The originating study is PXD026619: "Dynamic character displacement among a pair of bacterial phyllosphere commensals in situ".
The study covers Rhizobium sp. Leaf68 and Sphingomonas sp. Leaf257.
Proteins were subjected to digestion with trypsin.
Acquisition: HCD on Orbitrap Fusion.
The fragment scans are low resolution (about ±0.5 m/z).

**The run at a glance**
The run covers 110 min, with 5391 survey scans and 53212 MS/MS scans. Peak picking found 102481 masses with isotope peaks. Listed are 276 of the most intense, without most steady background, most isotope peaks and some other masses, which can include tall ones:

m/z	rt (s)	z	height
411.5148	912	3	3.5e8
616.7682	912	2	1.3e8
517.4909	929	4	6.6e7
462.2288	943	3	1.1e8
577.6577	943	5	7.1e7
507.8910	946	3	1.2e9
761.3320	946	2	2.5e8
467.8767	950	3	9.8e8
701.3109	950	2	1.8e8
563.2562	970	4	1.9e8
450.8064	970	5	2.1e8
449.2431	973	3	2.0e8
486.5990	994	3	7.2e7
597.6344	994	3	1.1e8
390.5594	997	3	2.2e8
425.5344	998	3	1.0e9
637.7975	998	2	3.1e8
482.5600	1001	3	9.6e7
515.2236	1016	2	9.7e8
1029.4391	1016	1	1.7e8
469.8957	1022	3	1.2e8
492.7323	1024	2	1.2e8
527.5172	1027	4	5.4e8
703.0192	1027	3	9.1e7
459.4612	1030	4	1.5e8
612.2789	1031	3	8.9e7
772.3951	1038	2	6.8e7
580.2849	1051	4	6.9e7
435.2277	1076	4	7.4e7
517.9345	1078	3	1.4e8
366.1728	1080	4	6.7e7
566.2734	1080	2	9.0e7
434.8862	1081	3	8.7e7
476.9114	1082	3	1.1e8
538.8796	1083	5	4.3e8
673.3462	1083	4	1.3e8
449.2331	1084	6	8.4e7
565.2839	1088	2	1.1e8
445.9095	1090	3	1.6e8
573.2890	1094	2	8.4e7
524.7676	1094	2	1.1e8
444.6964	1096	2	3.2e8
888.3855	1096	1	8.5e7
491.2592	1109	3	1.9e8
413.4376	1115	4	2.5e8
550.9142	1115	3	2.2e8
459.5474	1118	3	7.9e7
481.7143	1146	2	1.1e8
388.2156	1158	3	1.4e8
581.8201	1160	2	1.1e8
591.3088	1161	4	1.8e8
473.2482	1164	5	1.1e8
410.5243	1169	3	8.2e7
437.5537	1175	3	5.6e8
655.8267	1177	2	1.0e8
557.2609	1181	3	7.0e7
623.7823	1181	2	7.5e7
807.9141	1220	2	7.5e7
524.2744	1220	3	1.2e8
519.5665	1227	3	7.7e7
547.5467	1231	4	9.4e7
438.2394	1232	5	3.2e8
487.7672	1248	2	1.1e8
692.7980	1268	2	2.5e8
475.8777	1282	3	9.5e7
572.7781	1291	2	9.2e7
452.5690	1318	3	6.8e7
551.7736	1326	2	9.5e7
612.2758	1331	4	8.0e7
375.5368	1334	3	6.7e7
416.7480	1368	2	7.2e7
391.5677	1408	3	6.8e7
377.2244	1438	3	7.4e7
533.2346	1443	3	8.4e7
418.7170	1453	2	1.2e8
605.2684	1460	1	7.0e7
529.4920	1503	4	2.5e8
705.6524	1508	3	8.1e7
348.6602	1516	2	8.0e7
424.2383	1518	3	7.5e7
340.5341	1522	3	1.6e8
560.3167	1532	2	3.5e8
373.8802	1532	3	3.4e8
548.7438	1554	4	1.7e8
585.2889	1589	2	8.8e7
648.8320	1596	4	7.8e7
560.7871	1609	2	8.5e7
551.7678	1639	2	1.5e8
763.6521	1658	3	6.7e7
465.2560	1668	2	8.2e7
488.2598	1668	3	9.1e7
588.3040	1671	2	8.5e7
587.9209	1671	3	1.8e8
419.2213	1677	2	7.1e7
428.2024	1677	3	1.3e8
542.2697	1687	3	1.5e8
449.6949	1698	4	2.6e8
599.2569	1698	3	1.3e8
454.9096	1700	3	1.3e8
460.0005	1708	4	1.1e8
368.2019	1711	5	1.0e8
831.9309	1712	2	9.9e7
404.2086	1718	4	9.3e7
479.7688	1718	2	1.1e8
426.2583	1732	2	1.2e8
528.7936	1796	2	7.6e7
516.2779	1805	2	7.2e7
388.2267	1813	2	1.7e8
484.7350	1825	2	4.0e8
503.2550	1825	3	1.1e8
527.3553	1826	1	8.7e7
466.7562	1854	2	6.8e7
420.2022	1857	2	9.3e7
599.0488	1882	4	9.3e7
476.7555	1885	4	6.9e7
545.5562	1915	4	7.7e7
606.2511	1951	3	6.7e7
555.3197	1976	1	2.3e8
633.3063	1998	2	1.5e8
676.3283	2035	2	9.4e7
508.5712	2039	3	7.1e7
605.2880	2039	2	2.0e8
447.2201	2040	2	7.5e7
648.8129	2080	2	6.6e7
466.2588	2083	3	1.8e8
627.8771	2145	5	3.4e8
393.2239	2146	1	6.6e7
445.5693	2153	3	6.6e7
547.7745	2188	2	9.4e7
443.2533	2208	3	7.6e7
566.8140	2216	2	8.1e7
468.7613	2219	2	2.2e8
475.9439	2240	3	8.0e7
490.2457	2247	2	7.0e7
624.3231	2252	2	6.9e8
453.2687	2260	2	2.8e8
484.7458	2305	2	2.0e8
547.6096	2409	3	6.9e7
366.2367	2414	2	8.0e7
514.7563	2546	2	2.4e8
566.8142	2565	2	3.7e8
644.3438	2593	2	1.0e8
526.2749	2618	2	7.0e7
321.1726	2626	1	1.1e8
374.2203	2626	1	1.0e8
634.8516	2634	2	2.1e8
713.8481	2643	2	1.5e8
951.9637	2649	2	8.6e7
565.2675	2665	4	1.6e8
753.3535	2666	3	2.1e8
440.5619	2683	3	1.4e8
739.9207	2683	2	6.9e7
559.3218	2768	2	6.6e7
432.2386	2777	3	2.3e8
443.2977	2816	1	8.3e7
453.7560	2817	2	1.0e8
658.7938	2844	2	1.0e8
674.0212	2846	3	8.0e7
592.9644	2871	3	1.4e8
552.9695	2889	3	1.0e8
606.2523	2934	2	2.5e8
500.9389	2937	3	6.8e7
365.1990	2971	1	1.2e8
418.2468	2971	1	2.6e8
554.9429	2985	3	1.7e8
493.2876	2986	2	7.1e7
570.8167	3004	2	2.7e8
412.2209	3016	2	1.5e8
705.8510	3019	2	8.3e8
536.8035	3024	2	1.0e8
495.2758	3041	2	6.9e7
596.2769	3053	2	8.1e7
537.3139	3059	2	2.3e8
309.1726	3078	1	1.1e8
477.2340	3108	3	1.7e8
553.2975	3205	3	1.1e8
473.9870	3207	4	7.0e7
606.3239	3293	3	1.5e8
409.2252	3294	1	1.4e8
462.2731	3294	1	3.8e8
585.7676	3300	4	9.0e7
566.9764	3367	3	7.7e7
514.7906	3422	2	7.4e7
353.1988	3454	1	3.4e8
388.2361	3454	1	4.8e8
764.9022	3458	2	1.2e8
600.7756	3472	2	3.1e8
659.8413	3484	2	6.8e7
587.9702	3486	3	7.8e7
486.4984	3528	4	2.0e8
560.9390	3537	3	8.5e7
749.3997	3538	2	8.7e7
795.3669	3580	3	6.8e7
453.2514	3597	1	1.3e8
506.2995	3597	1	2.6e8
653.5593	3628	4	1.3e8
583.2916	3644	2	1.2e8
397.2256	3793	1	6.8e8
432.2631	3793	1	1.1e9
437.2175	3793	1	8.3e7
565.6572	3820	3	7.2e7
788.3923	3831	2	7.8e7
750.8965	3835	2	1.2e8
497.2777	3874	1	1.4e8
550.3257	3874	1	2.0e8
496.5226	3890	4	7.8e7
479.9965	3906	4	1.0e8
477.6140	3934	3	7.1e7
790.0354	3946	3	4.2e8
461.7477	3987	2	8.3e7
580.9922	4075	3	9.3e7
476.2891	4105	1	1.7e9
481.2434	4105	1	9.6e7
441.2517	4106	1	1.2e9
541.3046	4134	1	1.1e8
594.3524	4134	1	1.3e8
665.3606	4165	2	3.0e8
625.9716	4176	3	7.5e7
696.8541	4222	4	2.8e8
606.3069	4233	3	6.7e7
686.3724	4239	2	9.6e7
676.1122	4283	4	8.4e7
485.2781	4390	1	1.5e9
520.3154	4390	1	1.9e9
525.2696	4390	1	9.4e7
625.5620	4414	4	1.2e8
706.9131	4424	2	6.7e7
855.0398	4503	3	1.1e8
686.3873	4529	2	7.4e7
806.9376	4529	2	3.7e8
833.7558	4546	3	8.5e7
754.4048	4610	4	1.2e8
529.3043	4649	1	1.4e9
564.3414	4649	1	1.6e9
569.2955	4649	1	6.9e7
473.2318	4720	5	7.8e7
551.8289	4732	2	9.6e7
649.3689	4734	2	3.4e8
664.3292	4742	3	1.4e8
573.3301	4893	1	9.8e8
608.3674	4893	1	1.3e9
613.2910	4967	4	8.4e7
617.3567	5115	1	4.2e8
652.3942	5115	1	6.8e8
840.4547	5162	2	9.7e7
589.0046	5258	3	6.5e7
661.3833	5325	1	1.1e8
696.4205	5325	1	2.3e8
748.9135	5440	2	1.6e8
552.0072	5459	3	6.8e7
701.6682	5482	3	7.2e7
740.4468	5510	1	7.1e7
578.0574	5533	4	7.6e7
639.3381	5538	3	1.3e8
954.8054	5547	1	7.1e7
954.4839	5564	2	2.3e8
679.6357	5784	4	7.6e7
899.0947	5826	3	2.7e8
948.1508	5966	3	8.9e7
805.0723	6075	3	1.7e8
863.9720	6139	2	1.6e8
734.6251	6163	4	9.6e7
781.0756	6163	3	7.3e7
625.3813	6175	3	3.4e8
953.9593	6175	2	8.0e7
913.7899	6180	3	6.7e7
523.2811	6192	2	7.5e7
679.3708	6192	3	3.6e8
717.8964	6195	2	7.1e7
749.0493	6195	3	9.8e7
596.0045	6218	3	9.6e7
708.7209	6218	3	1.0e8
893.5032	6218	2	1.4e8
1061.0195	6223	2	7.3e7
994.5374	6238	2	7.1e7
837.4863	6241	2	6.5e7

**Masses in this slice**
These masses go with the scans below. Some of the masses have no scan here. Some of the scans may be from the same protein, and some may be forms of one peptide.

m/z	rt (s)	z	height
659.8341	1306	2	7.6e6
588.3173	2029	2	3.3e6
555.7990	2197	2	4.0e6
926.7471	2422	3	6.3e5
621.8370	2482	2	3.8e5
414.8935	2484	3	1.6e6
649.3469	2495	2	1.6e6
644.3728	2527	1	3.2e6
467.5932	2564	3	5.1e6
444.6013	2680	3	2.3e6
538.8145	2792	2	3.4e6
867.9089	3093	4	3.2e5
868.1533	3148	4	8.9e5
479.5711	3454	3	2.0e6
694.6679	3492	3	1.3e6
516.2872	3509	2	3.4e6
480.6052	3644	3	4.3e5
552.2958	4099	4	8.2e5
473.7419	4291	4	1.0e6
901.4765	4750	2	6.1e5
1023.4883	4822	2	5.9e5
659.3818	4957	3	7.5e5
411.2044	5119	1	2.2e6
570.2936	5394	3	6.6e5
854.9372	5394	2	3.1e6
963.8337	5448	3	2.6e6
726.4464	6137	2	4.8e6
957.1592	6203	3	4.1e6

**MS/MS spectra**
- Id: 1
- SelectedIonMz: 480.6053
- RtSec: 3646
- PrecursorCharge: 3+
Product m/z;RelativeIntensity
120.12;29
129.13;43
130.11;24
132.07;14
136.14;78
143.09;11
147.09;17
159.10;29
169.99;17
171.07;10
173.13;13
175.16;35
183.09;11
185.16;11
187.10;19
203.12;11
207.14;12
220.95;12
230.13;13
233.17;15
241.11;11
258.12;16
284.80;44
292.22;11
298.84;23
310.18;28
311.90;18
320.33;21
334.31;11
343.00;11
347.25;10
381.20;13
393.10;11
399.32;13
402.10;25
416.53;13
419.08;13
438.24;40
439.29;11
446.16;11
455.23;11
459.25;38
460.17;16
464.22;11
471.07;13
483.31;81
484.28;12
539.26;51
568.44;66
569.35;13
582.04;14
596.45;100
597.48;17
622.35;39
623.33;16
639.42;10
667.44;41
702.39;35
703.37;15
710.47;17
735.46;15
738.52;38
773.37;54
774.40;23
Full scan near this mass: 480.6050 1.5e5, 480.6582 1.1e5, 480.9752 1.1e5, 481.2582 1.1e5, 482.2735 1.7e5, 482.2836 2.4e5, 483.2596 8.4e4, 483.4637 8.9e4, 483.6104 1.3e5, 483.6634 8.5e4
Annotation: 147.09 (y1) | 310.18 (y2) | 381.20 (y3) | 438.24 (y4) | 539.26 (y5) | 702.39 (y6) | 773.37 (y7) | 185.16 (b3 2+) | 483.31 (b4) | 596.45 (b5) | 298.84 (b5 2+) | 667.44 (b6) | 334.31 (b6 2+) | 738.52 (b7) | 292.22 (y2-H2O) | 136.14 (imm. Y) | 439.29 (y4 isotope) | 484.28 (b4 isotope) | 597.48 (b5 isotope) | 703.37 (y6 isotope) | 774.40 (y7 isotope)
ID: VRLNLAAYTGAYK
Estimated confidence: 99%

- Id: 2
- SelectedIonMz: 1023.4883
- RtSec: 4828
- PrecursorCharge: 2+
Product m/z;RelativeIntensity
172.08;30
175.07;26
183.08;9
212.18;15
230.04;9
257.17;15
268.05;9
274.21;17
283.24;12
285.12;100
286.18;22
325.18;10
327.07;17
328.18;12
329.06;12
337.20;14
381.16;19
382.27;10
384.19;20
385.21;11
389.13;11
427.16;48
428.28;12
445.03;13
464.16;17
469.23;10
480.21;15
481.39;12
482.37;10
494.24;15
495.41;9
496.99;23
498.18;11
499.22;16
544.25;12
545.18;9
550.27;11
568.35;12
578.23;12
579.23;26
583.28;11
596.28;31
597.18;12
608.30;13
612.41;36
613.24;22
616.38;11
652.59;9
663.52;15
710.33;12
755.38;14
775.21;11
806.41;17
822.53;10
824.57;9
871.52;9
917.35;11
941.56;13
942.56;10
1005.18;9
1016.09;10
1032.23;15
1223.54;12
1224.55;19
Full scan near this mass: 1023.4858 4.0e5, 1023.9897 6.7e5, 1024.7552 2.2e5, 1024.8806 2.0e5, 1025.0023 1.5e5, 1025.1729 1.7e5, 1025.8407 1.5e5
Annotation: 175.07 (y1) | 494.24 (y4) | 608.30 (y5) | 755.38 (y6) | 1223.54 (y11) | 612.41 (y11 2+) | 172.08 (b2) | 285.12 (b3) | 384.19 (b4) | 499.22 (b5) | 613.24 (b6) | 710.33 (b7) | 268.05 (b3-NH3) | 596.28 (b6-NH3) | 806.41 (b8-NH3) | 257.17 (a3) | 597.18 (b6-NH3 isotope)
ID: NGLVDNPLPGQADFNGFDR
Estimated confidence: 99%

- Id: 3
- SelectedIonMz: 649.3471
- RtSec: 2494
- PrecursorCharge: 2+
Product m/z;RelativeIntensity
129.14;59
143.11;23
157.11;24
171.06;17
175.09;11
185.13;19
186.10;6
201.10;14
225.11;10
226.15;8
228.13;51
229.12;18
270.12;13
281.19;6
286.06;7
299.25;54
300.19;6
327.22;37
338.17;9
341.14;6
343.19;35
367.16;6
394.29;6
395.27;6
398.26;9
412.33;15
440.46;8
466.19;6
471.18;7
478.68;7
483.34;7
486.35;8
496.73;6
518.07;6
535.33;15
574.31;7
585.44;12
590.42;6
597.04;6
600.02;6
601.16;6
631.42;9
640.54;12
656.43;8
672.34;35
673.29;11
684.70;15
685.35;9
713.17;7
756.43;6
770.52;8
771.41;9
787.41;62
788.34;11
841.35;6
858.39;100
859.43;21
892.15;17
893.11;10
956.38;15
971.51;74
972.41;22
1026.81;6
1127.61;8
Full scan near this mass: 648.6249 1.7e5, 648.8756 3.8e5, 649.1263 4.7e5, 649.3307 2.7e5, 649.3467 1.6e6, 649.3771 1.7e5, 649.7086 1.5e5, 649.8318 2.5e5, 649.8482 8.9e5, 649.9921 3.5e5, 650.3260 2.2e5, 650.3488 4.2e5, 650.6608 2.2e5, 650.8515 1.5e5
Annotation: 175.09 (y1) | 343.19 (y3) | 471.18 (y4) | 585.44 (y5) | 672.34 (y6) | 787.41 (y7) | 394.29 (y7 2+) | 858.39 (y8) | 971.51 (y9) | 486.35 (y9 2+) | 1127.61 (y11) | 171.06 (b2) | 228.13 (b3) | 327.22 (b4) | 440.46 (b5) | 157.11 (y1-H2O) | 841.35 (y8-NH3) | 143.11 (a2) | 299.25 (a4) | 412.33 (a5) | 483.34 (a6) | 685.35 (a8) | 640.54 (parent-H2O 2+) | 673.29 (y6 isotope) | 788.34 (y7 isotope) | 859.43 (y8 isotope) | 972.41 (y9 isotope)
ID: GIGVLADSNQPAR
Estimated confidence: 99%

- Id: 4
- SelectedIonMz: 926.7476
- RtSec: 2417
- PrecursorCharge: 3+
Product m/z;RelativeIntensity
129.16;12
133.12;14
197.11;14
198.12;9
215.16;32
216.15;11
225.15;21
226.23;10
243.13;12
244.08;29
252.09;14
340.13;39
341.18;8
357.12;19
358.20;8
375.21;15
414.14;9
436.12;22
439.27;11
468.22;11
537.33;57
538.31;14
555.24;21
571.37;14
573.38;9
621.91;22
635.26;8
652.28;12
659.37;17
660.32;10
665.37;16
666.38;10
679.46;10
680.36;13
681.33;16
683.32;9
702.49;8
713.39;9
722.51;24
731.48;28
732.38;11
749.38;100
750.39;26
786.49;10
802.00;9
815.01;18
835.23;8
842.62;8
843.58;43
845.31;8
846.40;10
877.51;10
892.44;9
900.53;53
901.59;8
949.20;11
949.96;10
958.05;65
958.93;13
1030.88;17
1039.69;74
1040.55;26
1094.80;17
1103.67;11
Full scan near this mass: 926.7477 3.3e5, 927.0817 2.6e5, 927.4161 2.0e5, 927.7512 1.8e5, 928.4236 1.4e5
Annotation: 571.37 (y10 2+) | 621.91 (y11 2+) | 665.37 (y12 2+) | 722.51 (y13 2+) | 786.49 (y14 2+) | 815.01 (y15 2+) | 843.58 (y16 2+) | 900.53 (y17 2+) | 958.05 (y18 2+) | 1039.69 (y19 2+) | 1103.67 (y20 2+) | 243.13 (b2) | 573.38 (b5) | 225.15 (b2-H2O) | 340.13 (b3-H2O) | 468.22 (b4-H2O) | 555.24 (b5-H2O) | 683.32 (b6-H2O) | 659.37 (b12-H2O 2+) | 215.16 (a2) | 846.40 (b7-H2O or y23 3+)
ID: ELDQSQYDNGGQNSTTFKPN(deam)GSFSR
Estimated confidence: 70%

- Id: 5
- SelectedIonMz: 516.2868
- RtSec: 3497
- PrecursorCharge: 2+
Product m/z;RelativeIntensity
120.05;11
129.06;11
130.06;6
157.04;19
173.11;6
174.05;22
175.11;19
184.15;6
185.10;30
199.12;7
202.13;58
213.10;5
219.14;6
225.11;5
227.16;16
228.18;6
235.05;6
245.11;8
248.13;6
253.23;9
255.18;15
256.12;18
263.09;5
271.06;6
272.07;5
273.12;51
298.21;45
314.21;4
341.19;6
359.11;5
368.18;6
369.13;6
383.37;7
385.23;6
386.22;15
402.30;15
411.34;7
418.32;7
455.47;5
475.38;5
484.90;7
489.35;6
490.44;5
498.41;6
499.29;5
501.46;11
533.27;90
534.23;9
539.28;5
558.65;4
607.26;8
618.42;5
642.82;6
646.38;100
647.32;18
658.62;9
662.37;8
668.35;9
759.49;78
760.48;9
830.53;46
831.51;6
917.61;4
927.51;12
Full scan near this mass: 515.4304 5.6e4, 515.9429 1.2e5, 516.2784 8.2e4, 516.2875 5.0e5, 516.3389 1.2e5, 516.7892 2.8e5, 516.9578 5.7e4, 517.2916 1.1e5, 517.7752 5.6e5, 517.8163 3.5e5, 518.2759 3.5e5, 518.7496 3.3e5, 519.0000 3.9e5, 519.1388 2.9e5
Annotation: 175.11 (y1) | 402.30 (y3) | 533.27 (y4) | 646.38 (y5) | 759.49 (y6) | 830.53 (y7) | 917.61 (y8) | 202.13 (b2) | 273.12 (b3) | 386.22 (b4) | 499.29 (b5) | 157.04 (y1-H2O) | 385.23 (y3-NH3) | 184.15 (b2-H2O) | 185.10 (b2-NH3) | 255.18 (b3-H2O) | 256.12 (b3-NH3) | 368.18 (b4-H2O) | 369.13 (b4-NH3) | 174.05 (a2) | 245.11 (a3) | 534.23 (y4 isotope) | 647.32 (y5 isotope) | 760.48 (y6 isotope) | 831.51 (y7 isotope)
ID: NSALIMNIR
Estimated confidence: 99%

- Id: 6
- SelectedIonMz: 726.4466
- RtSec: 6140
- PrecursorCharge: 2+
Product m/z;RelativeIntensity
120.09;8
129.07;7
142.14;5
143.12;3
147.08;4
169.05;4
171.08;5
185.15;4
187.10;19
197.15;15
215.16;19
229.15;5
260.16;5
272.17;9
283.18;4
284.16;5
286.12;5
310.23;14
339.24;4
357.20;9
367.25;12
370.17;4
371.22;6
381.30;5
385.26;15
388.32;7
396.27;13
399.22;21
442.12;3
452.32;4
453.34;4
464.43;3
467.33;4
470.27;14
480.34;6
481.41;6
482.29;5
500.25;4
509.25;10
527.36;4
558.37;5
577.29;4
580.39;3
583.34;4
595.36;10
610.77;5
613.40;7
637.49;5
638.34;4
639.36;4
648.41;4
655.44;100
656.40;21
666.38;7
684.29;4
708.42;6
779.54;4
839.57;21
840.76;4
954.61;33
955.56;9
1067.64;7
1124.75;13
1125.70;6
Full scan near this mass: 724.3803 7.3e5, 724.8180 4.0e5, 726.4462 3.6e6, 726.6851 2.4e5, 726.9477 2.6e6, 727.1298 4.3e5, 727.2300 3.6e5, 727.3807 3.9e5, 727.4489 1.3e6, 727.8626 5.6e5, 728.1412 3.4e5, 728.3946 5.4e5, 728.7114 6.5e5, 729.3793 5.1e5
Annotation: 147.08 (y1) | 260.16 (y2) | 388.32 (y3) | 558.37 (y5) | 655.44 (y6) | 839.57 (y8) | 954.61 (y9) | 1067.64 (y10) | 1124.75 (y11) | 215.16 (b2) | 385.26 (b4) | 613.40 (b6) | 129.07 (y1-H2O) | 371.22 (y3-NH3) | 637.49 (y6-H2O) | 197.15 (b2-H2O) | 310.23 (b3-H2O) | 367.25 (b4-H2O) | 480.34 (b5-H2O) | 595.36 (b6-H2O) | 708.42 (b7-H2O) | 779.54 (b8-H2O) | 187.10 (a2) | 357.20 (a4) | 470.27 (a5) | 656.40 (y6 isotope) | 840.76 (y8 isotope) | 955.56 (y9 isotope) | 1125.70 (y11 isotope)
ID: LTLGLDLAPGLQLK
Estimated confidence: 99%

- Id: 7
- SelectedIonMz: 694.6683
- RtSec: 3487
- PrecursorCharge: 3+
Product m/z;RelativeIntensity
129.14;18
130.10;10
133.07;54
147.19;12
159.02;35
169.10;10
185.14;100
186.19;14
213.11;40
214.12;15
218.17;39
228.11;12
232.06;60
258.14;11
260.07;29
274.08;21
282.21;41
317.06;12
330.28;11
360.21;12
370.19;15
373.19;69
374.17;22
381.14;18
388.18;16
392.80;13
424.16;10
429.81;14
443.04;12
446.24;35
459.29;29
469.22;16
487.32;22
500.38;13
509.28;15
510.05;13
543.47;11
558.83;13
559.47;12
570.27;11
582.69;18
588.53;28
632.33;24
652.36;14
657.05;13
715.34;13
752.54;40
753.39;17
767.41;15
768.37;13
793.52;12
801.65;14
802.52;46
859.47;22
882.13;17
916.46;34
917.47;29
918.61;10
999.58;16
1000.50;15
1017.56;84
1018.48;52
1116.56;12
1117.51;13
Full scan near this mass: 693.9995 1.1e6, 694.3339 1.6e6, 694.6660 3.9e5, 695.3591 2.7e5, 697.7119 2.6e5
Annotation: no assignments
ID: unidentified

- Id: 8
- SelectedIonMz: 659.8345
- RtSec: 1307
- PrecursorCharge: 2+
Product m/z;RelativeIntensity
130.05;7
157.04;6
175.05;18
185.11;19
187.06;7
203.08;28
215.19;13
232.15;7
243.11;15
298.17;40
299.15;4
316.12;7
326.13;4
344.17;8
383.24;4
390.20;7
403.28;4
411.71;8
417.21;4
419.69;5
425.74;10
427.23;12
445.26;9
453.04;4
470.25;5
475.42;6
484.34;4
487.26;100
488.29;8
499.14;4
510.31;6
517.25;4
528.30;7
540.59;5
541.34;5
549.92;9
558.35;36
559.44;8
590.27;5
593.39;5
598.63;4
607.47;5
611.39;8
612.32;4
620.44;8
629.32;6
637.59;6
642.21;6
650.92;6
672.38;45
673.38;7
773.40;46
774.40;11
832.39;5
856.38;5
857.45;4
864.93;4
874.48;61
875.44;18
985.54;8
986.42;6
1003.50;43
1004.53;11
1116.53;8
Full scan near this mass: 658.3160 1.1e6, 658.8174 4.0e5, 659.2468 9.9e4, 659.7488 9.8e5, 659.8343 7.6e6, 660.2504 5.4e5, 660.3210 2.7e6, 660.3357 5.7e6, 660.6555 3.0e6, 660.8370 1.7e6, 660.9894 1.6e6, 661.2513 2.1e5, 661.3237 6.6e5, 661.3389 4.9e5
Annotation: 232.15 (y2) | 390.20 (y4) | 487.26 (y5) | 558.35 (y6) | 672.38 (y7) | 773.40 (y8) | 874.48 (y9) | 1003.50 (y10) | 203.08 (b2) | 445.26 (b4) | 832.39 (b8) | 157.04 (y1-H2O) | 215.19 (y2-NH3) | 470.25 (y5-NH3) | 541.34 (y6-NH3) | 856.38 (y9-H2O) | 985.54 (y10-H2O) | 549.92 (y11-H2O 2+) | 185.11 (b2-H2O) | 298.17 (b3-H2O) | 427.23 (b4-H2O) | 528.30 (b5-H2O) | 629.32 (b6-H2O) | 417.21 (a4) | 175.05 (y1 or a2) | 650.92 (parent-H2O 2+) | 488.29 (y5 isotope) | 559.44 (y6 isotope) | 673.38 (y7 isotope) | 774.40 (y8 isotope) | 875.44 (y9 isotope) | 1004.53 (y10 isotope)
ID: TTIETTNAPGTGR
Estimated confidence: 99%

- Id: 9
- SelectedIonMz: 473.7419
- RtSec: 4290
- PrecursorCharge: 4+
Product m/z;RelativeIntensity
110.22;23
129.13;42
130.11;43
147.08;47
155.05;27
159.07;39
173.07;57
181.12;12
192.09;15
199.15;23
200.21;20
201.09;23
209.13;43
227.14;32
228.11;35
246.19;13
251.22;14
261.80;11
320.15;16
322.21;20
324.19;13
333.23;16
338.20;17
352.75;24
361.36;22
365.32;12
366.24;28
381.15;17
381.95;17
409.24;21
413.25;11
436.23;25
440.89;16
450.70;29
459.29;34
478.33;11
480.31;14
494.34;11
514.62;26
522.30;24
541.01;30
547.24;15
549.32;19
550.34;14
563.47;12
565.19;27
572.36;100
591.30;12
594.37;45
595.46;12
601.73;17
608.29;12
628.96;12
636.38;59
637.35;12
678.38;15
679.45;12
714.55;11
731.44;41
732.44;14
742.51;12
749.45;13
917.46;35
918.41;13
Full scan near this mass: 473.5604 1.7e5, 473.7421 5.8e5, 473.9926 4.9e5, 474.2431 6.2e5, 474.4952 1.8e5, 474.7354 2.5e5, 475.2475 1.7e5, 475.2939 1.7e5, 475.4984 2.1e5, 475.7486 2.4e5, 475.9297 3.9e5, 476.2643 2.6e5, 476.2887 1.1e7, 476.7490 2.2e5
Annotation: 147.08 (y1) | 246.19 (y2) | 333.23 (y3) | 480.31 (y4) | 594.37 (y5) | 731.44 (y6) | 917.46 (y7) | 459.29 (y7 2+) | 572.36 (y9 2+) | 628.96 (y10 2+) | 742.51 (y12 2+) | 201.09 (b2) | 409.24 (b4) | 522.30 (b5) | 261.80 (b5 2+) | 636.38 (b6) | 749.45 (b7) | 129.13 (y1-H2O) | 130.11 (y1-NH3) | 228.11 (y2-H2O) | 173.07 (a2) | 494.34 (a5) | 366.24 (y6 2+ or b7-H2O 2+) | 110.22 (imm. H) | 159.07 (imm. W) | 595.46 (y5 isotope) | 637.35 (b6 isotope) | 918.41 (y7 isotope)
ID: AEAHLNLPEWHNFSVK
Estimated confidence: 99%

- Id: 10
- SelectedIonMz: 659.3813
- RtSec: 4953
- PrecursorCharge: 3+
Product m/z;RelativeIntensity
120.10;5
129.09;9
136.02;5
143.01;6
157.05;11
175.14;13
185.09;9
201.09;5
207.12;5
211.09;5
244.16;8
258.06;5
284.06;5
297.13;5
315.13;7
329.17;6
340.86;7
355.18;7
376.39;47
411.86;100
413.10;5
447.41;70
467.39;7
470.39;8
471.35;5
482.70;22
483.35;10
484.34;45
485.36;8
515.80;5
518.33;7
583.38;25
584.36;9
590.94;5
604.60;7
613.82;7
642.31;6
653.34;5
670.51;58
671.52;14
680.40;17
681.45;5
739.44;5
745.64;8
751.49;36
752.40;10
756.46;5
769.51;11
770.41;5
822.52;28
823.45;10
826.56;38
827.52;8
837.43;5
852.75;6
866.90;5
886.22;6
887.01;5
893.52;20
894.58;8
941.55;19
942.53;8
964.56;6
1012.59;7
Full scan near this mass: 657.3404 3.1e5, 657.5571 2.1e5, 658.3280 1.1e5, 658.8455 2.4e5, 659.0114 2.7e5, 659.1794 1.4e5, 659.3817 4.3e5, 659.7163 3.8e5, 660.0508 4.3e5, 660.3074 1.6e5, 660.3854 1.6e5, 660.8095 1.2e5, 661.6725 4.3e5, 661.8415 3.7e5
Annotation: 175.14 (y1) | 484.34 (y4) | 583.38 (y5) | 670.51 (y6) | 769.51 (y7) | 826.56 (y8) | 941.55 (y9) | 1012.59 (y10) | 470.39 (b4) | 680.40 (b6) | 340.86 (b6 2+) | 751.49 (b7) | 376.39 (b7 2+) | 822.52 (b8) | 411.86 (b8 2+) | 893.52 (b9) | 447.41 (b9 2+) | 964.56 (b10) | 482.70 (b10 2+) | 518.33 (b11 2+) | 157.05 (y1-H2O) | 129.09 (a1) | 485.36 (y4 isotope) | 584.36 (y5 isotope) | 671.52 (y6 isotope) | 681.45 (b6 isotope) | 752.40 (b7 isotope) | 770.41 (y7 isotope) | 823.45 (b8 isotope) | 827.52 (y8 isotope) | 894.58 (b9 isotope) | 942.53 (y9 isotope)
ID: RLEAPIAAAAADGVSVPLVR
Estimated confidence: 99%

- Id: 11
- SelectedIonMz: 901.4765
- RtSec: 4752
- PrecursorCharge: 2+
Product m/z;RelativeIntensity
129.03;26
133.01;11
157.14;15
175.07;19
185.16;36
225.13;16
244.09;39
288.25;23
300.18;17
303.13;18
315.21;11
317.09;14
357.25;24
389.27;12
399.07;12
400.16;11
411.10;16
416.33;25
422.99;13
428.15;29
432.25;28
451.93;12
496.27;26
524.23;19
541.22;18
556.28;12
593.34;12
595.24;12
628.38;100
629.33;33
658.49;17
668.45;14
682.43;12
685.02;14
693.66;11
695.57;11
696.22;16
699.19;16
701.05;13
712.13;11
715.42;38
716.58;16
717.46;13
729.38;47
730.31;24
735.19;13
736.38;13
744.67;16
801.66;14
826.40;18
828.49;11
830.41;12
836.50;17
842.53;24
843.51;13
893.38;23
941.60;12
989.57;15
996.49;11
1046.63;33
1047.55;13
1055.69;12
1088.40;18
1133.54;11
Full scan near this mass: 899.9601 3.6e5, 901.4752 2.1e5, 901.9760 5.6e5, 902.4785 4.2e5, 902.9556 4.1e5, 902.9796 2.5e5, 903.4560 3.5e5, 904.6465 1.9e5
Annotation: 175.07 (y1) | 288.25 (y2) | 416.33 (y3) | 628.38 (y5) | 729.38 (y6) | 842.53 (y7) | 989.57 (y8) | 1046.63 (y9) | 1133.54 (y10) | 185.16 (b2) | 300.18 (b3) | 428.15 (b4) | 541.22 (b5) | 157.14 (a2 or y1-H2O) | 629.33 (y5 isotope) | 730.31 (y6 isotope) | 843.51 (y7 isotope) | 1047.55 (y9 isotope)
ID: AIDQLQSGFLTPDQIR
Estimated confidence: 99%

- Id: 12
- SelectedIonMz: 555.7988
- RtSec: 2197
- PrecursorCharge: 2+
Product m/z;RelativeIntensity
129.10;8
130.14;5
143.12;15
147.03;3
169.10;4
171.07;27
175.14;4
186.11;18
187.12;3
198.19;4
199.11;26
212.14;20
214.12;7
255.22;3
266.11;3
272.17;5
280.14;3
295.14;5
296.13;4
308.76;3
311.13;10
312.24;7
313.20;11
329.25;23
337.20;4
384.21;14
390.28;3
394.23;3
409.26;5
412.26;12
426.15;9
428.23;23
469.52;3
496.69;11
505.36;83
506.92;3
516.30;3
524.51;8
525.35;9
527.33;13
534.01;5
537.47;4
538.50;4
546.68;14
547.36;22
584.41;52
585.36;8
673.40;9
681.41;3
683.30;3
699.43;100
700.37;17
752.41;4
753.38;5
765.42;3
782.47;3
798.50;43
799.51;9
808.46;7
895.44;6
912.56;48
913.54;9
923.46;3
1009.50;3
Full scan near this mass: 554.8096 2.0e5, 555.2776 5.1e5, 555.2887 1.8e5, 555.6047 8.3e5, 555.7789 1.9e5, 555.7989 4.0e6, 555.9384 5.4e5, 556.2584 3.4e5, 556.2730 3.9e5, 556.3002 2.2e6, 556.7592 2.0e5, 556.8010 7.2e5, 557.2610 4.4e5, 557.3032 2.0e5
Annotation: 175.14 (y1) | 272.17 (y2) | 329.25 (y3) | 428.23 (y4) | 584.41 (y6) | 699.43 (y7) | 798.50 (y8) | 912.56 (y9) | 1009.50 (y10) | 505.36 (y10 2+) | 199.11 (b2) | 313.20 (b3) | 412.26 (b4) | 683.30 (b7) | 782.47 (b8) | 255.22 (y2-NH3) | 681.41 (y7-H2O) | 895.44 (y9-NH3) | 295.14 (b3-H2O) | 394.23 (b4-H2O) | 765.42 (b8-NH3) | 171.07 (a2) | 384.21 (a4) | 527.33 (y5 or b5) | 546.68 (parent-H2O 2+) | 585.36 (y6 isotope) | 700.37 (y7 isotope) | 799.51 (y8 isotope) | 913.54 (y9 isotope)
ID: TPNVDGVVGPR
Estimated confidence: 99%

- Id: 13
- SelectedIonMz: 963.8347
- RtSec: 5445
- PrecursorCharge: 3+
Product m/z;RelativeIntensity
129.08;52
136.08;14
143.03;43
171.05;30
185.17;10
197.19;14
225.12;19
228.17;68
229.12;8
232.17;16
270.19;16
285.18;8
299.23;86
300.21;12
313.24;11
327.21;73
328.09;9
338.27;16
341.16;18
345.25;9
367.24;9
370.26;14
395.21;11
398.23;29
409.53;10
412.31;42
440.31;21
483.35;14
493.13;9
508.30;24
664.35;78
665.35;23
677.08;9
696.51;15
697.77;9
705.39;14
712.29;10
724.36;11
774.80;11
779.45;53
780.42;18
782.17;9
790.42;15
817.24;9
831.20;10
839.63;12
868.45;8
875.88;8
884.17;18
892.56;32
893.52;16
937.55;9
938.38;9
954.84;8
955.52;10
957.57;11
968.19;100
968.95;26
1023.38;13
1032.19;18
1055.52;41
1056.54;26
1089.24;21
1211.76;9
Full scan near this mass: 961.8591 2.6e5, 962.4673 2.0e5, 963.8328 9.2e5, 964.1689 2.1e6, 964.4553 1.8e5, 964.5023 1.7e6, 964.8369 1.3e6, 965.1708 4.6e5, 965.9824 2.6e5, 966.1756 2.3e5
Relative to scan 3, this peptide measures about 1591.80 Da heavier. Shared peaks include scan 3's b2, b3, b4 and b5.
Annotation: 232.17 (y2) | 345.25 (y3) | 508.30 (y4) | 664.35 (y6) | 779.45 (y7) | 892.56 (y8) | 1055.52 (y9) | 1211.76 (y11) | 884.17 (y16 2+) | 968.19 (y18 2+) | 1032.19 (y19 2+) | 1089.24 (y20 2+) | 171.05 (b2) | 228.17 (b3) | 327.21 (b4) | 440.31 (b5) | 955.52 (b10) | 697.77 (b14 2+) | 790.42 (b16 2+) | 868.45 (b18 2+) | 937.55 (b10-H2O) | 143.03 (a2) | 299.23 (a4) | 412.31 (a5) | 483.35 (a6) | 136.08 (imm. Y) | 665.35 (y6 isotope) | 780.42 (y7 isotope) | 893.52 (y8 isotope) | 1056.54 (y9 isotope)
ID: GIGVLADSNQPARDQGVGVYIDGVYLGR
Estimated confidence: 99%

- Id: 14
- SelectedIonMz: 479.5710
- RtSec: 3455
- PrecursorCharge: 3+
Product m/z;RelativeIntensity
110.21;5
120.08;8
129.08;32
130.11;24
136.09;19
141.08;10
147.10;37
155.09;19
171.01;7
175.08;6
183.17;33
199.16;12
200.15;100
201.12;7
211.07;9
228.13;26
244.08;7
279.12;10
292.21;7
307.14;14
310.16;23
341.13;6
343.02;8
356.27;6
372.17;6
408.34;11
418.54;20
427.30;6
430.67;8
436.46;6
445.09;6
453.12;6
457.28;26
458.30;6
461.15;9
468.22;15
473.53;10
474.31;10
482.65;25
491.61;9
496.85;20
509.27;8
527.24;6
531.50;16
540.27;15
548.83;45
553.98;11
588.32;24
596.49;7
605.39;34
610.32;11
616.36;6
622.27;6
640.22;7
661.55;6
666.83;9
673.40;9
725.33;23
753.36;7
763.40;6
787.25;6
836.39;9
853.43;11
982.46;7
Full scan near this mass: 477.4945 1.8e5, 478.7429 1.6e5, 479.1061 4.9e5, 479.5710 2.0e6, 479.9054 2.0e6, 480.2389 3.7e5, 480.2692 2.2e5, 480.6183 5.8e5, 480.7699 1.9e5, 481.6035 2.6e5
Annotation: 147.10 (y1) | 310.16 (y2) | 457.28 (y3) | 588.32 (y4) | 725.33 (y5) | 853.43 (y6) | 982.46 (y7) | 491.61 (y7 2+) | 548.83 (y8 2+) | 605.39 (y9 2+) | 228.13 (b2) | 341.13 (b3) | 129.08 (y1-H2O) | 292.21 (y2-H2O) | 836.39 (y6-NH3) | 211.07 (b2-NH3) | 200.15 (a2) | 473.53 (parent-H2O 3+) | 110.21 (imm. H) | 120.08 (imm. F) | 136.09 (imm. Y) | 458.30 (y3 isotope)
ID: NLLNEQHMFYK
Estimated confidence: 99%

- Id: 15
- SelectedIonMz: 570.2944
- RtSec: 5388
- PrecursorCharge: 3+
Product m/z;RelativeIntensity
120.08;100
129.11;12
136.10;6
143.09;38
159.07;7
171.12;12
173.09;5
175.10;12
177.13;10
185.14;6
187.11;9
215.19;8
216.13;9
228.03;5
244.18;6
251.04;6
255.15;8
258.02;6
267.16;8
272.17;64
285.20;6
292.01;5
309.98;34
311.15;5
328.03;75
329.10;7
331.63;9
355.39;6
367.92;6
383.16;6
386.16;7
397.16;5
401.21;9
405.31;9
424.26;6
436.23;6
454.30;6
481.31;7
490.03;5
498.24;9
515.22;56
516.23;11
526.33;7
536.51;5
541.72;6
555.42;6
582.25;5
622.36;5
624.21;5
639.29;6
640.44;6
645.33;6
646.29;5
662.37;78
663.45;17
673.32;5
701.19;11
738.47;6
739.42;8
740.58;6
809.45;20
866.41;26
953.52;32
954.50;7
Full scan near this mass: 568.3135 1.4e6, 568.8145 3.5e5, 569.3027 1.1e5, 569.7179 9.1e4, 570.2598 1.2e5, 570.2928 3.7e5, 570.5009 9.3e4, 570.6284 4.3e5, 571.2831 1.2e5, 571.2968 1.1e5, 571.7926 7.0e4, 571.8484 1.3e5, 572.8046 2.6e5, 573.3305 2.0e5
Annotation: 175.10 (y1) | 272.17 (y2) | 401.21 (y3) | 515.22 (y4) | 662.37 (y5) | 331.63 (y5 2+) | 809.45 (y6) | 405.31 (y6 2+) | 866.41 (y7) | 953.52 (y8) | 555.42 (y10 2+) | 171.12 (b2) | 285.20 (b3) | 386.16 (b4) | 255.15 (y2-NH3) | 383.16 (y3-H2O) | 498.24 (y4-NH3) | 645.33 (y5-NH3) | 267.16 (b3-H2O) | 481.31 (b5-H2O) | 739.42 (b8-NH3) | 143.09 (a2) | 120.08 (imm. F) | 516.23 (y4 isotope) | 663.45 (y5 isotope) | 954.50 (y8 isotope)
ID: GLNTLTGVSGFFNEPR
Estimated confidence: 99%

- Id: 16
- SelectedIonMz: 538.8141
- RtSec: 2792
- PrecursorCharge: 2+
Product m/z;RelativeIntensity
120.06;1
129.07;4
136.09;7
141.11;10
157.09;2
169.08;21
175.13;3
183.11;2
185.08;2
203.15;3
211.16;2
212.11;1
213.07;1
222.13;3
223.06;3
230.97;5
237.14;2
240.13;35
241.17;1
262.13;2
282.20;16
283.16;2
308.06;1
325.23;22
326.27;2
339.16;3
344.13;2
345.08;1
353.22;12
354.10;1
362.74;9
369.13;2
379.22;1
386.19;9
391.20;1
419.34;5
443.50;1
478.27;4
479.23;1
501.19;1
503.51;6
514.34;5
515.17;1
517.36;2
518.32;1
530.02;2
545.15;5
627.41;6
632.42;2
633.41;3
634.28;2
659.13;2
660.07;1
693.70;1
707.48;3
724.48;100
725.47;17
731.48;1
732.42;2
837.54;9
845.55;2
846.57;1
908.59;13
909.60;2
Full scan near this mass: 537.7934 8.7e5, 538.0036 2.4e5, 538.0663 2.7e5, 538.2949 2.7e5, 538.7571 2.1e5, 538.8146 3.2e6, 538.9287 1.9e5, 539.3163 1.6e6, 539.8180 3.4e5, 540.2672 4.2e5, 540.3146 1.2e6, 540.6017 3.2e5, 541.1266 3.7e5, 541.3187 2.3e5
Annotation: 175.13 (y1) | 386.19 (y3) | 514.34 (y4) | 627.41 (y5) | 724.48 (y6) | 362.74 (y6 2+) | 837.54 (y7) | 419.34 (y7 2+) | 908.59 (y8) | 503.51 (y9 2+) | 169.08 (b2) | 240.13 (b3) | 353.22 (b4) | 707.48 (y6-NH3) | 222.13 (b3-H2O) | 141.11 (a2) | 325.23 (a4) | 530.02 (parent-H2O 2+) | 354.10 (b4 isotope) | 515.17 (y4 isotope) | 725.47 (y6 isotope) | 909.60 (y8 isotope)
ID: APALPLQPNR
Estimated confidence: 99%

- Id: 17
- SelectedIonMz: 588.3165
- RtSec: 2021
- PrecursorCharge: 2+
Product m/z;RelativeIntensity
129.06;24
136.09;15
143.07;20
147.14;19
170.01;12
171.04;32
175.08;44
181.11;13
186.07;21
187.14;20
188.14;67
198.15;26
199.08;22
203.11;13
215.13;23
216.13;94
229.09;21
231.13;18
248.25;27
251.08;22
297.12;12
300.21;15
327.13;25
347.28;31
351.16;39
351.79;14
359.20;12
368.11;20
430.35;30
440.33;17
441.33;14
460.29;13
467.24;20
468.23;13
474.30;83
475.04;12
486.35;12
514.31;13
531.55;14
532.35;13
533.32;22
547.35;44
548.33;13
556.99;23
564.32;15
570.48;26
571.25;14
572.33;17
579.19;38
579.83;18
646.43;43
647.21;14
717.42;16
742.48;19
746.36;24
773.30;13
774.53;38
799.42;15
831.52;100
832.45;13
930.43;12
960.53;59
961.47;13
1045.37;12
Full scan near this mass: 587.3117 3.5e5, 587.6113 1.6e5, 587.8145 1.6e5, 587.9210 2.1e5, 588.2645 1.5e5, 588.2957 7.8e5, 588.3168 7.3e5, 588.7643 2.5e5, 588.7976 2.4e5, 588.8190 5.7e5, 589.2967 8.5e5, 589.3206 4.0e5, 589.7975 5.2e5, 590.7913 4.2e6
Annotation: 147.14 (y1) | 248.25 (y2) | 347.28 (y3) | 460.29 (y4) | 547.35 (y5) | 646.43 (y6) | 717.42 (y7) | 359.20 (y7 2+) | 774.53 (y8) | 831.52 (y9) | 960.53 (y10) | 531.55 (y11 2+) | 216.13 (b2) | 129.06 (y1-H2O) | 231.13 (y2-NH3) | 198.15 (b2-H2O) | 327.13 (b3-H2O) | 188.14 (a2) | 579.19 (parent-H2O 2+) | 548.33 (y5 isotope) | 832.45 (y9 isotope) | 961.47 (y10 isotope)
ID: NTEGGAVSIVTK
Estimated confidence: 99%

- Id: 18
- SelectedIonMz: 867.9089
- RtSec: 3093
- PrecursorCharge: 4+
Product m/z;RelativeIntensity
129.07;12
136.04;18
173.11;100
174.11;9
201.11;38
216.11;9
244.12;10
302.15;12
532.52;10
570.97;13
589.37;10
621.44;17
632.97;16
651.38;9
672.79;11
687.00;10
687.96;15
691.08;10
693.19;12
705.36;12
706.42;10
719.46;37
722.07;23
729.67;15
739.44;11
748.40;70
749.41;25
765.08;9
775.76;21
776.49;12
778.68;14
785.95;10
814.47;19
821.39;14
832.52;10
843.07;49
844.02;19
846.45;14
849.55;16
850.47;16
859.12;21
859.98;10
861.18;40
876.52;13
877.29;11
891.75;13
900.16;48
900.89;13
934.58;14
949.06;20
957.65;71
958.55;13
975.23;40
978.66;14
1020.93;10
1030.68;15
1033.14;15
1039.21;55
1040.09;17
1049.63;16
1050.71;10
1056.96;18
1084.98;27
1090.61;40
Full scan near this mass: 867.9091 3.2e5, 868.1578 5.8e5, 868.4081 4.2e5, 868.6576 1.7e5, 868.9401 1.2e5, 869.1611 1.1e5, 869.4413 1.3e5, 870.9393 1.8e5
Annotation: 570.97 (y10 2+) | 621.44 (y11 2+) | 722.07 (y13 2+) | 785.95 (y14 2+) | 814.47 (y15 2+) | 843.07 (y16 2+) | 900.16 (y17 2+) | 957.65 (y18 2+) | 1039.21 (y19 2+) | 693.19 (y19 3+) | 978.66 (y26 3+) | 1033.14 (y27 3+) | 1090.61 (y29 3+) | 201.11 (b2) | 302.15 (b3) | 821.39 (b7) | 934.58 (b8) | 1049.63 (b9) | 589.37 (b10 2+) | 778.68 (b13 2+) | 244.12 (y2-H2O) | 173.11 (a2) | 136.04 (imm. Y) | 1050.71 (b9 isotope)
ID: SITAYRELDQSQYDNGGQNSTTFKPNGSFSR
Estimated confidence: 99%

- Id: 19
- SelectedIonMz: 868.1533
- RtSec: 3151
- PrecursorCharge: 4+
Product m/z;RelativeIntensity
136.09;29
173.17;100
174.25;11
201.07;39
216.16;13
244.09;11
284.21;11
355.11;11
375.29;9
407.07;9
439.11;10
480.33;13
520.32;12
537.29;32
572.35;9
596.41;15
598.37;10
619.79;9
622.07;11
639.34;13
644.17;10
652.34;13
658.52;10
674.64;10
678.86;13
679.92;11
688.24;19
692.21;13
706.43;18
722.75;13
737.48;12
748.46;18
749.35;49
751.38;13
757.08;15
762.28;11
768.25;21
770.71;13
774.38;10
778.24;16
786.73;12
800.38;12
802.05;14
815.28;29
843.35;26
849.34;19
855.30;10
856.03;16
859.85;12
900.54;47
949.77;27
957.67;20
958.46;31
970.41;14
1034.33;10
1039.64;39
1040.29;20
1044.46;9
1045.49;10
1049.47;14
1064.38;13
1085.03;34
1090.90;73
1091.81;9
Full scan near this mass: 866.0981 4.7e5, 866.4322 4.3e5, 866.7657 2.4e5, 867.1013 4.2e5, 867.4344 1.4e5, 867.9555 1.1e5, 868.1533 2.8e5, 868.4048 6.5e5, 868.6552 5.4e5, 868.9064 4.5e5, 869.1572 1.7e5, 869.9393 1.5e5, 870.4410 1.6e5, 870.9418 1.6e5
Relative to scan 18, the neutral mass is about 0.98 Da heavier. Shared peaks include scan 18's b2, b9, y16 2+, y17 2+, y19 2+ and y29 3+.
Annotation: 815.28 (y15 2+) | 843.35 (y16 2+) | 900.54 (y17 2+) | 1039.64 (y19 2+) | 1090.90 (y29 3+) | 201.07 (b2) | 692.21 (b6) | 1049.47 (b9) | 244.09 (y2-H2O) | 284.21 (b3-H2O) | 355.11 (b4-H2O) | 173.17 (a2) | 136.09 (imm. Y)
ID: SITAYRELDQSQYDNGGQNSTTFKPN(deam)GSFSR
Estimated confidence: 55%
Close rivals: SITAYRELDQSQYDNGGQN(deam)STTFKPNGSFSR, probability 5%
The doubt is over which residue is modified.

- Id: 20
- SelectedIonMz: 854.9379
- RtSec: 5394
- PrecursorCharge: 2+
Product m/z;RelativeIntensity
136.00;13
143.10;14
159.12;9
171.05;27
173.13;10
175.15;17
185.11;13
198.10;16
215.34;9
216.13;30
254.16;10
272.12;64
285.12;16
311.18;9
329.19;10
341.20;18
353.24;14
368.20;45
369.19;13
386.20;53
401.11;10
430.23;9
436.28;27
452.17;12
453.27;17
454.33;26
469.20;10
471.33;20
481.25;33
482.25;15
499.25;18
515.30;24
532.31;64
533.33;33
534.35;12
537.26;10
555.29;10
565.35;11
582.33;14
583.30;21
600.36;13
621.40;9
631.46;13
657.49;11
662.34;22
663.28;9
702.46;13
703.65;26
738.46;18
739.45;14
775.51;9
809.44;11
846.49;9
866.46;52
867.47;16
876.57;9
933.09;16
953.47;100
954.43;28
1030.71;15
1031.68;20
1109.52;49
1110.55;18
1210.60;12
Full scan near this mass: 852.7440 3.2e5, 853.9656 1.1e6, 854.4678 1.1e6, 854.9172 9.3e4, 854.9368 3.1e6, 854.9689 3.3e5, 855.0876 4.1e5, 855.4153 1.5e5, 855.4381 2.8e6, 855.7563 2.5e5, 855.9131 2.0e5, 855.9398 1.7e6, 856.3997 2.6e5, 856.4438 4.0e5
The same neutral mass as scan 15, at another charge and at about the same time. Recurring here: scan 15's y2, y3, y4, y5, y6, y7, y8 and y10 2+.
Annotation: 175.15 (y1) | 272.12 (y2) | 401.11 (y3) | 515.30 (y4) | 662.34 (y5) | 809.44 (y6) | 866.46 (y7) | 953.47 (y8) | 1109.52 (y10) | 555.29 (y10 2+) | 1210.60 (y11) | 171.05 (b2) | 285.12 (b3) | 386.20 (b4) | 499.25 (b5) | 600.36 (b6) | 657.49 (b7) | 254.16 (y2-H2O) | 368.20 (b4-H2O) | 481.25 (b5-H2O) | 582.33 (b6-H2O) | 583.30 (b6-NH3) | 738.46 (b8-H2O) | 143.10 (a2) | 471.33 (a5) | 663.28 (y5 isotope) | 867.47 (y7 isotope) | 954.43 (y8 isotope) | 1110.55 (y10 isotope)
ID: GLNTLTGVSGFFNEPR
Estimated confidence: 99%

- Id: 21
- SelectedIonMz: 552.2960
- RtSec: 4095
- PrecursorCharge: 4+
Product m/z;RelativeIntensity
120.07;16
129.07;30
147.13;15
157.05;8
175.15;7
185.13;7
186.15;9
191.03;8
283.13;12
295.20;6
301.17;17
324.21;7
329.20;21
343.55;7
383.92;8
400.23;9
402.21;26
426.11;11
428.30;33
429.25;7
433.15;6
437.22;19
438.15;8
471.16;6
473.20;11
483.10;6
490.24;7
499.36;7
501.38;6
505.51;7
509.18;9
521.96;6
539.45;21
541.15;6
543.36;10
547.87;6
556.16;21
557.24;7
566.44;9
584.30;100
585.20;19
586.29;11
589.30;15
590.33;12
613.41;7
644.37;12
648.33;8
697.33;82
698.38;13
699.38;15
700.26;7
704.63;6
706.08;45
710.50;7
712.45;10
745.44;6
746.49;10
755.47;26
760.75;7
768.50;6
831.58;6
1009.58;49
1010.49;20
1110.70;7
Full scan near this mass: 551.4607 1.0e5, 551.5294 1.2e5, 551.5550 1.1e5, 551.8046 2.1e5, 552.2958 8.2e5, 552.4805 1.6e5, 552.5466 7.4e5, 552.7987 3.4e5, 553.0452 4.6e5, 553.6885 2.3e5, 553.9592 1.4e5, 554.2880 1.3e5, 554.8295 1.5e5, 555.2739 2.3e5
Relative to scan 12, the neutral mass is about 1095.57 Da heavier. The peaks in common include that scan's y1, y3, y4, y7, y10 and y10 2+.
Annotation: 175.15 (y1) | 329.20 (y3) | 428.30 (y4) | 699.38 (y7) | 1009.58 (y10) | 505.51 (y10 2+) | 1110.70 (y11) | 706.08 (y14 2+) | 755.47 (y15 2+) | 324.21 (b3) | 437.22 (b4) | 697.33 (b6) | 157.05 (y1-H2O) | 745.44 (b14-H2O 2+) | 831.58 (b16-H2O 2+) | 400.23 (b11 3+ or y8 2+) | 584.30 (b5 or y6) | 648.33 (y13 2+ or b12 2+) | 120.07 (imm. F) | 429.25 (y4 isotope) | 438.15 (b4 isotope) | 698.38 (b6 isotope) | 700.26 (y7 isotope) | 1010.49 (y10 isotope)
ID: HGELFIVN(deam)GKTPNVDGVVGPR
Estimated confidence: 85%

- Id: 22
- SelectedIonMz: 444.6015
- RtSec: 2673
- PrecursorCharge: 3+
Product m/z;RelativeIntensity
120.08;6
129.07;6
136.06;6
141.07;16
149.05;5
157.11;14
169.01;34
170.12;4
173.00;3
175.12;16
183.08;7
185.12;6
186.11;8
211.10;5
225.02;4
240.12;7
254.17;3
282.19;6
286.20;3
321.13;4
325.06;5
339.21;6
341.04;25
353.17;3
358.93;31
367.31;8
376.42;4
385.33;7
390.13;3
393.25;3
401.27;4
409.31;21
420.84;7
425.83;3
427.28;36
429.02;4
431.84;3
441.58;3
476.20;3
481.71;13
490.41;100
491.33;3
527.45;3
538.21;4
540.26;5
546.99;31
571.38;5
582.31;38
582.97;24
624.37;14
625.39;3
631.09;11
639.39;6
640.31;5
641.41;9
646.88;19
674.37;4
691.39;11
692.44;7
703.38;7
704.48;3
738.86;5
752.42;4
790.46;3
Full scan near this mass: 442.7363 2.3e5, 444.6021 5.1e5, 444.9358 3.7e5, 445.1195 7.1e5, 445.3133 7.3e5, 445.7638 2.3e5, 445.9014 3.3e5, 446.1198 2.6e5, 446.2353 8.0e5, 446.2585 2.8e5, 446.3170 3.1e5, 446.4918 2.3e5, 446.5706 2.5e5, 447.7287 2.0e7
Relative to scan 16, this peptide measures about 255.17 Da heavier. Shared peaks include scan 16's b2, b3, b4 and y1. Moved by the same mass, divided by the ion's charge: scan 16's y3 to 641.41 (y5 here), y6 2+ to 490.41 (y8 2+ here), y7 2+ to 546.99 (y9 2+ here), y9 2+ to 631.09 (y11 2+ here).
Annotation: 175.12 (y1) | 641.41 (y5) | 385.33 (y6 2+) | 490.41 (y8 2+) | 546.99 (y9 2+) | 582.31 (y10 2+) | 631.09 (y11 2+) | 169.01 (b2) | 240.12 (b3) | 353.17 (b4) | 691.39 (b7) | 157.11 (y1-H2O) | 624.37 (y5-NH3) | 141.07 (a2) | 625.39 (y5-NH3 isotope)
ID: APALPLQPNRVR
Estimated confidence: 99%

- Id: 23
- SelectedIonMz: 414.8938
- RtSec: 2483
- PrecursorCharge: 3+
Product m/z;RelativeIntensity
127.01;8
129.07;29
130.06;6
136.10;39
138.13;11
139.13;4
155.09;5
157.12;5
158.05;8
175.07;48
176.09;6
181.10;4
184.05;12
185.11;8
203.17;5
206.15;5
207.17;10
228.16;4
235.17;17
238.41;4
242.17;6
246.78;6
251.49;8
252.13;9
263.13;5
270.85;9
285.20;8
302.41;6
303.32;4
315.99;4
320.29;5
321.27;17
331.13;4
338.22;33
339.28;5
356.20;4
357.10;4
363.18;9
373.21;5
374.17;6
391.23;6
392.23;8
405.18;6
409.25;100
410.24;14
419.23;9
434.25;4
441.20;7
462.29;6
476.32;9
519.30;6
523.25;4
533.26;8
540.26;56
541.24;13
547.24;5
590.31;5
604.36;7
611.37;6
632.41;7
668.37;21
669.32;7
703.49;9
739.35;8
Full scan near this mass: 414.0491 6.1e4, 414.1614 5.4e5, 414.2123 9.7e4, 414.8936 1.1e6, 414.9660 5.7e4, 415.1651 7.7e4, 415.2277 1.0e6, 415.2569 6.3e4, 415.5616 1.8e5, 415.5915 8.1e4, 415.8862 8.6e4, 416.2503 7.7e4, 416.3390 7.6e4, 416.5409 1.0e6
Annotation: 175.07 (y1) | 338.22 (y2) | 409.25 (y3) | 540.26 (y4) | 270.85 (y4 2+) | 611.37 (y5) | 668.37 (y6) | 739.35 (y7) | 242.17 (b2) | 632.41 (b6) | 703.49 (b7) | 157.12 (y1-H2O) | 158.05 (y1-NH3) | 321.27 (y2-NH3) | 391.23 (y3-H2O) | 392.23 (y3-NH3) | 523.25 (y4-NH3) | 476.32 (a4) | 136.10 (imm. Y) | 410.24 (y3 isotope) | 541.24 (y4 isotope) | 669.32 (y6 isotope)
ID: LKYVAGAMAYR
Estimated confidence: 99%

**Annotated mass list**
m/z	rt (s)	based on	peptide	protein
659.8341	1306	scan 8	TTIETTNAPGTGR	TonB-dependent receptor (A0ABU5LSR4)
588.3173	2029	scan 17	NTEGGAVSIVTK	TonB-dependent receptor (A0ABU5LSR4)
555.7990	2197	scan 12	TPNVDGVVGPR	TonB-dependent receptor (A0ABU5LSR4)
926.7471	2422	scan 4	ELDQSQYDNGGQNSTTFKPN(deam)GSFSR (uncertain)	TonB-dependent receptor (A0ABU5LSR4), if the peptide is right
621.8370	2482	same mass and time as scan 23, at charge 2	LKYVAGAMAYR	TonB-dependent receptor (A0ABU5LSR4)
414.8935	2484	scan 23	LKYVAGAMAYR	TonB-dependent receptor (A0ABU5LSR4)
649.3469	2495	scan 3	GIGVLADSNQPAR	TonB-dependent receptor (A0ABU5LSR4)
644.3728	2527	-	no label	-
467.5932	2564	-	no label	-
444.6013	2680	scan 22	APALPLQPNRVR	TonB-dependent receptor (A0ABU5LSR4)
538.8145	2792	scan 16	APALPLQPNR	TonB-dependent receptor (A0ABU5LSR4)
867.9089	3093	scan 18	SITAYRELDQSQYDNGGQNSTTFKPNGSFSR	TonB-dependent receptor (A0ABU5LSR4)
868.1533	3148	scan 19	SITAYRELDQSQYDNGGQNSTTFKPN(deam)GSFSR (uncertain)	TonB-dependent receptor (A0ABU5LSR4), if the peptide is right
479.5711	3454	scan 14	NLLNEQHMFYK	TonB-dependent receptor (A0ABU5LSR4)
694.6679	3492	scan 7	no label	-
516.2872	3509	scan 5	NSALIMNIR	TonB-dependent receptor (A0ABU5LSR4)
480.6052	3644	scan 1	VRLNLAAYTGAYK	a variant or close relative of TonB-dependent receptor (A0ABU5LSR4)
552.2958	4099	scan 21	HGELFIVN(deam)GKTPNVDGVVGPR	TonB-dependent receptor (A0ABU5LSR4)
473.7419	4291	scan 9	AEAHLNLPEWHNFSVK	TonB-dependent receptor (A0ABU5LSR4)
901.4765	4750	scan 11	AIDQLQSGFLTPDQIR	GNAT family N-acetyltransferase (A0A7Y7QYB4)
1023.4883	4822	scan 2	NGLVDNPLPGQADFNGFDR	a variant or close relative of TonB-dependent receptor (A0ABU5LSR4)
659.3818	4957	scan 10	RLEAPIAAAAADGVSVPLVR	GNAT family N-acetyltransferase (A0A7Y7QYB4)
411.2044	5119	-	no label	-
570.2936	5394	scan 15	GLNTLTGVSGFFNEPR	TonB-dependent receptor (A0ABU5LSR4)
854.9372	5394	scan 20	GLNTLTGVSGFFNEPR	TonB-dependent receptor (A0ABU5LSR4)
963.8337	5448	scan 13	GIGVLADSNQPARDQGVGVYIDGVYLGR	TonB-dependent receptor (A0ABU5LSR4)
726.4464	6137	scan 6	LTLGLDLAPGLQLK	TonB-dependent receptor (A0ABU5LSR4)
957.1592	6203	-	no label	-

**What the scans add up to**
- Scans 1, 2, 3, 5, 6, 8, 9, 12, 13, 14, 15, 16, 17, 18, 20, 21, 22 and 23: 17 peptides of TonB-dependent receptor (N4G62_13180, A0ABU5LSR4, Sphingomonas sanguinis) or of its close relatives. Scans 4 and 19 may belong here too.
- Scans 10 and 11: 2 peptides of GNAT family N-acetyltransferase (HKX05_19905, A0A7Y7QYB4, Sphingomonas sanguinis). These scans cover residues 27-42 and 158-177 of its 183 residues.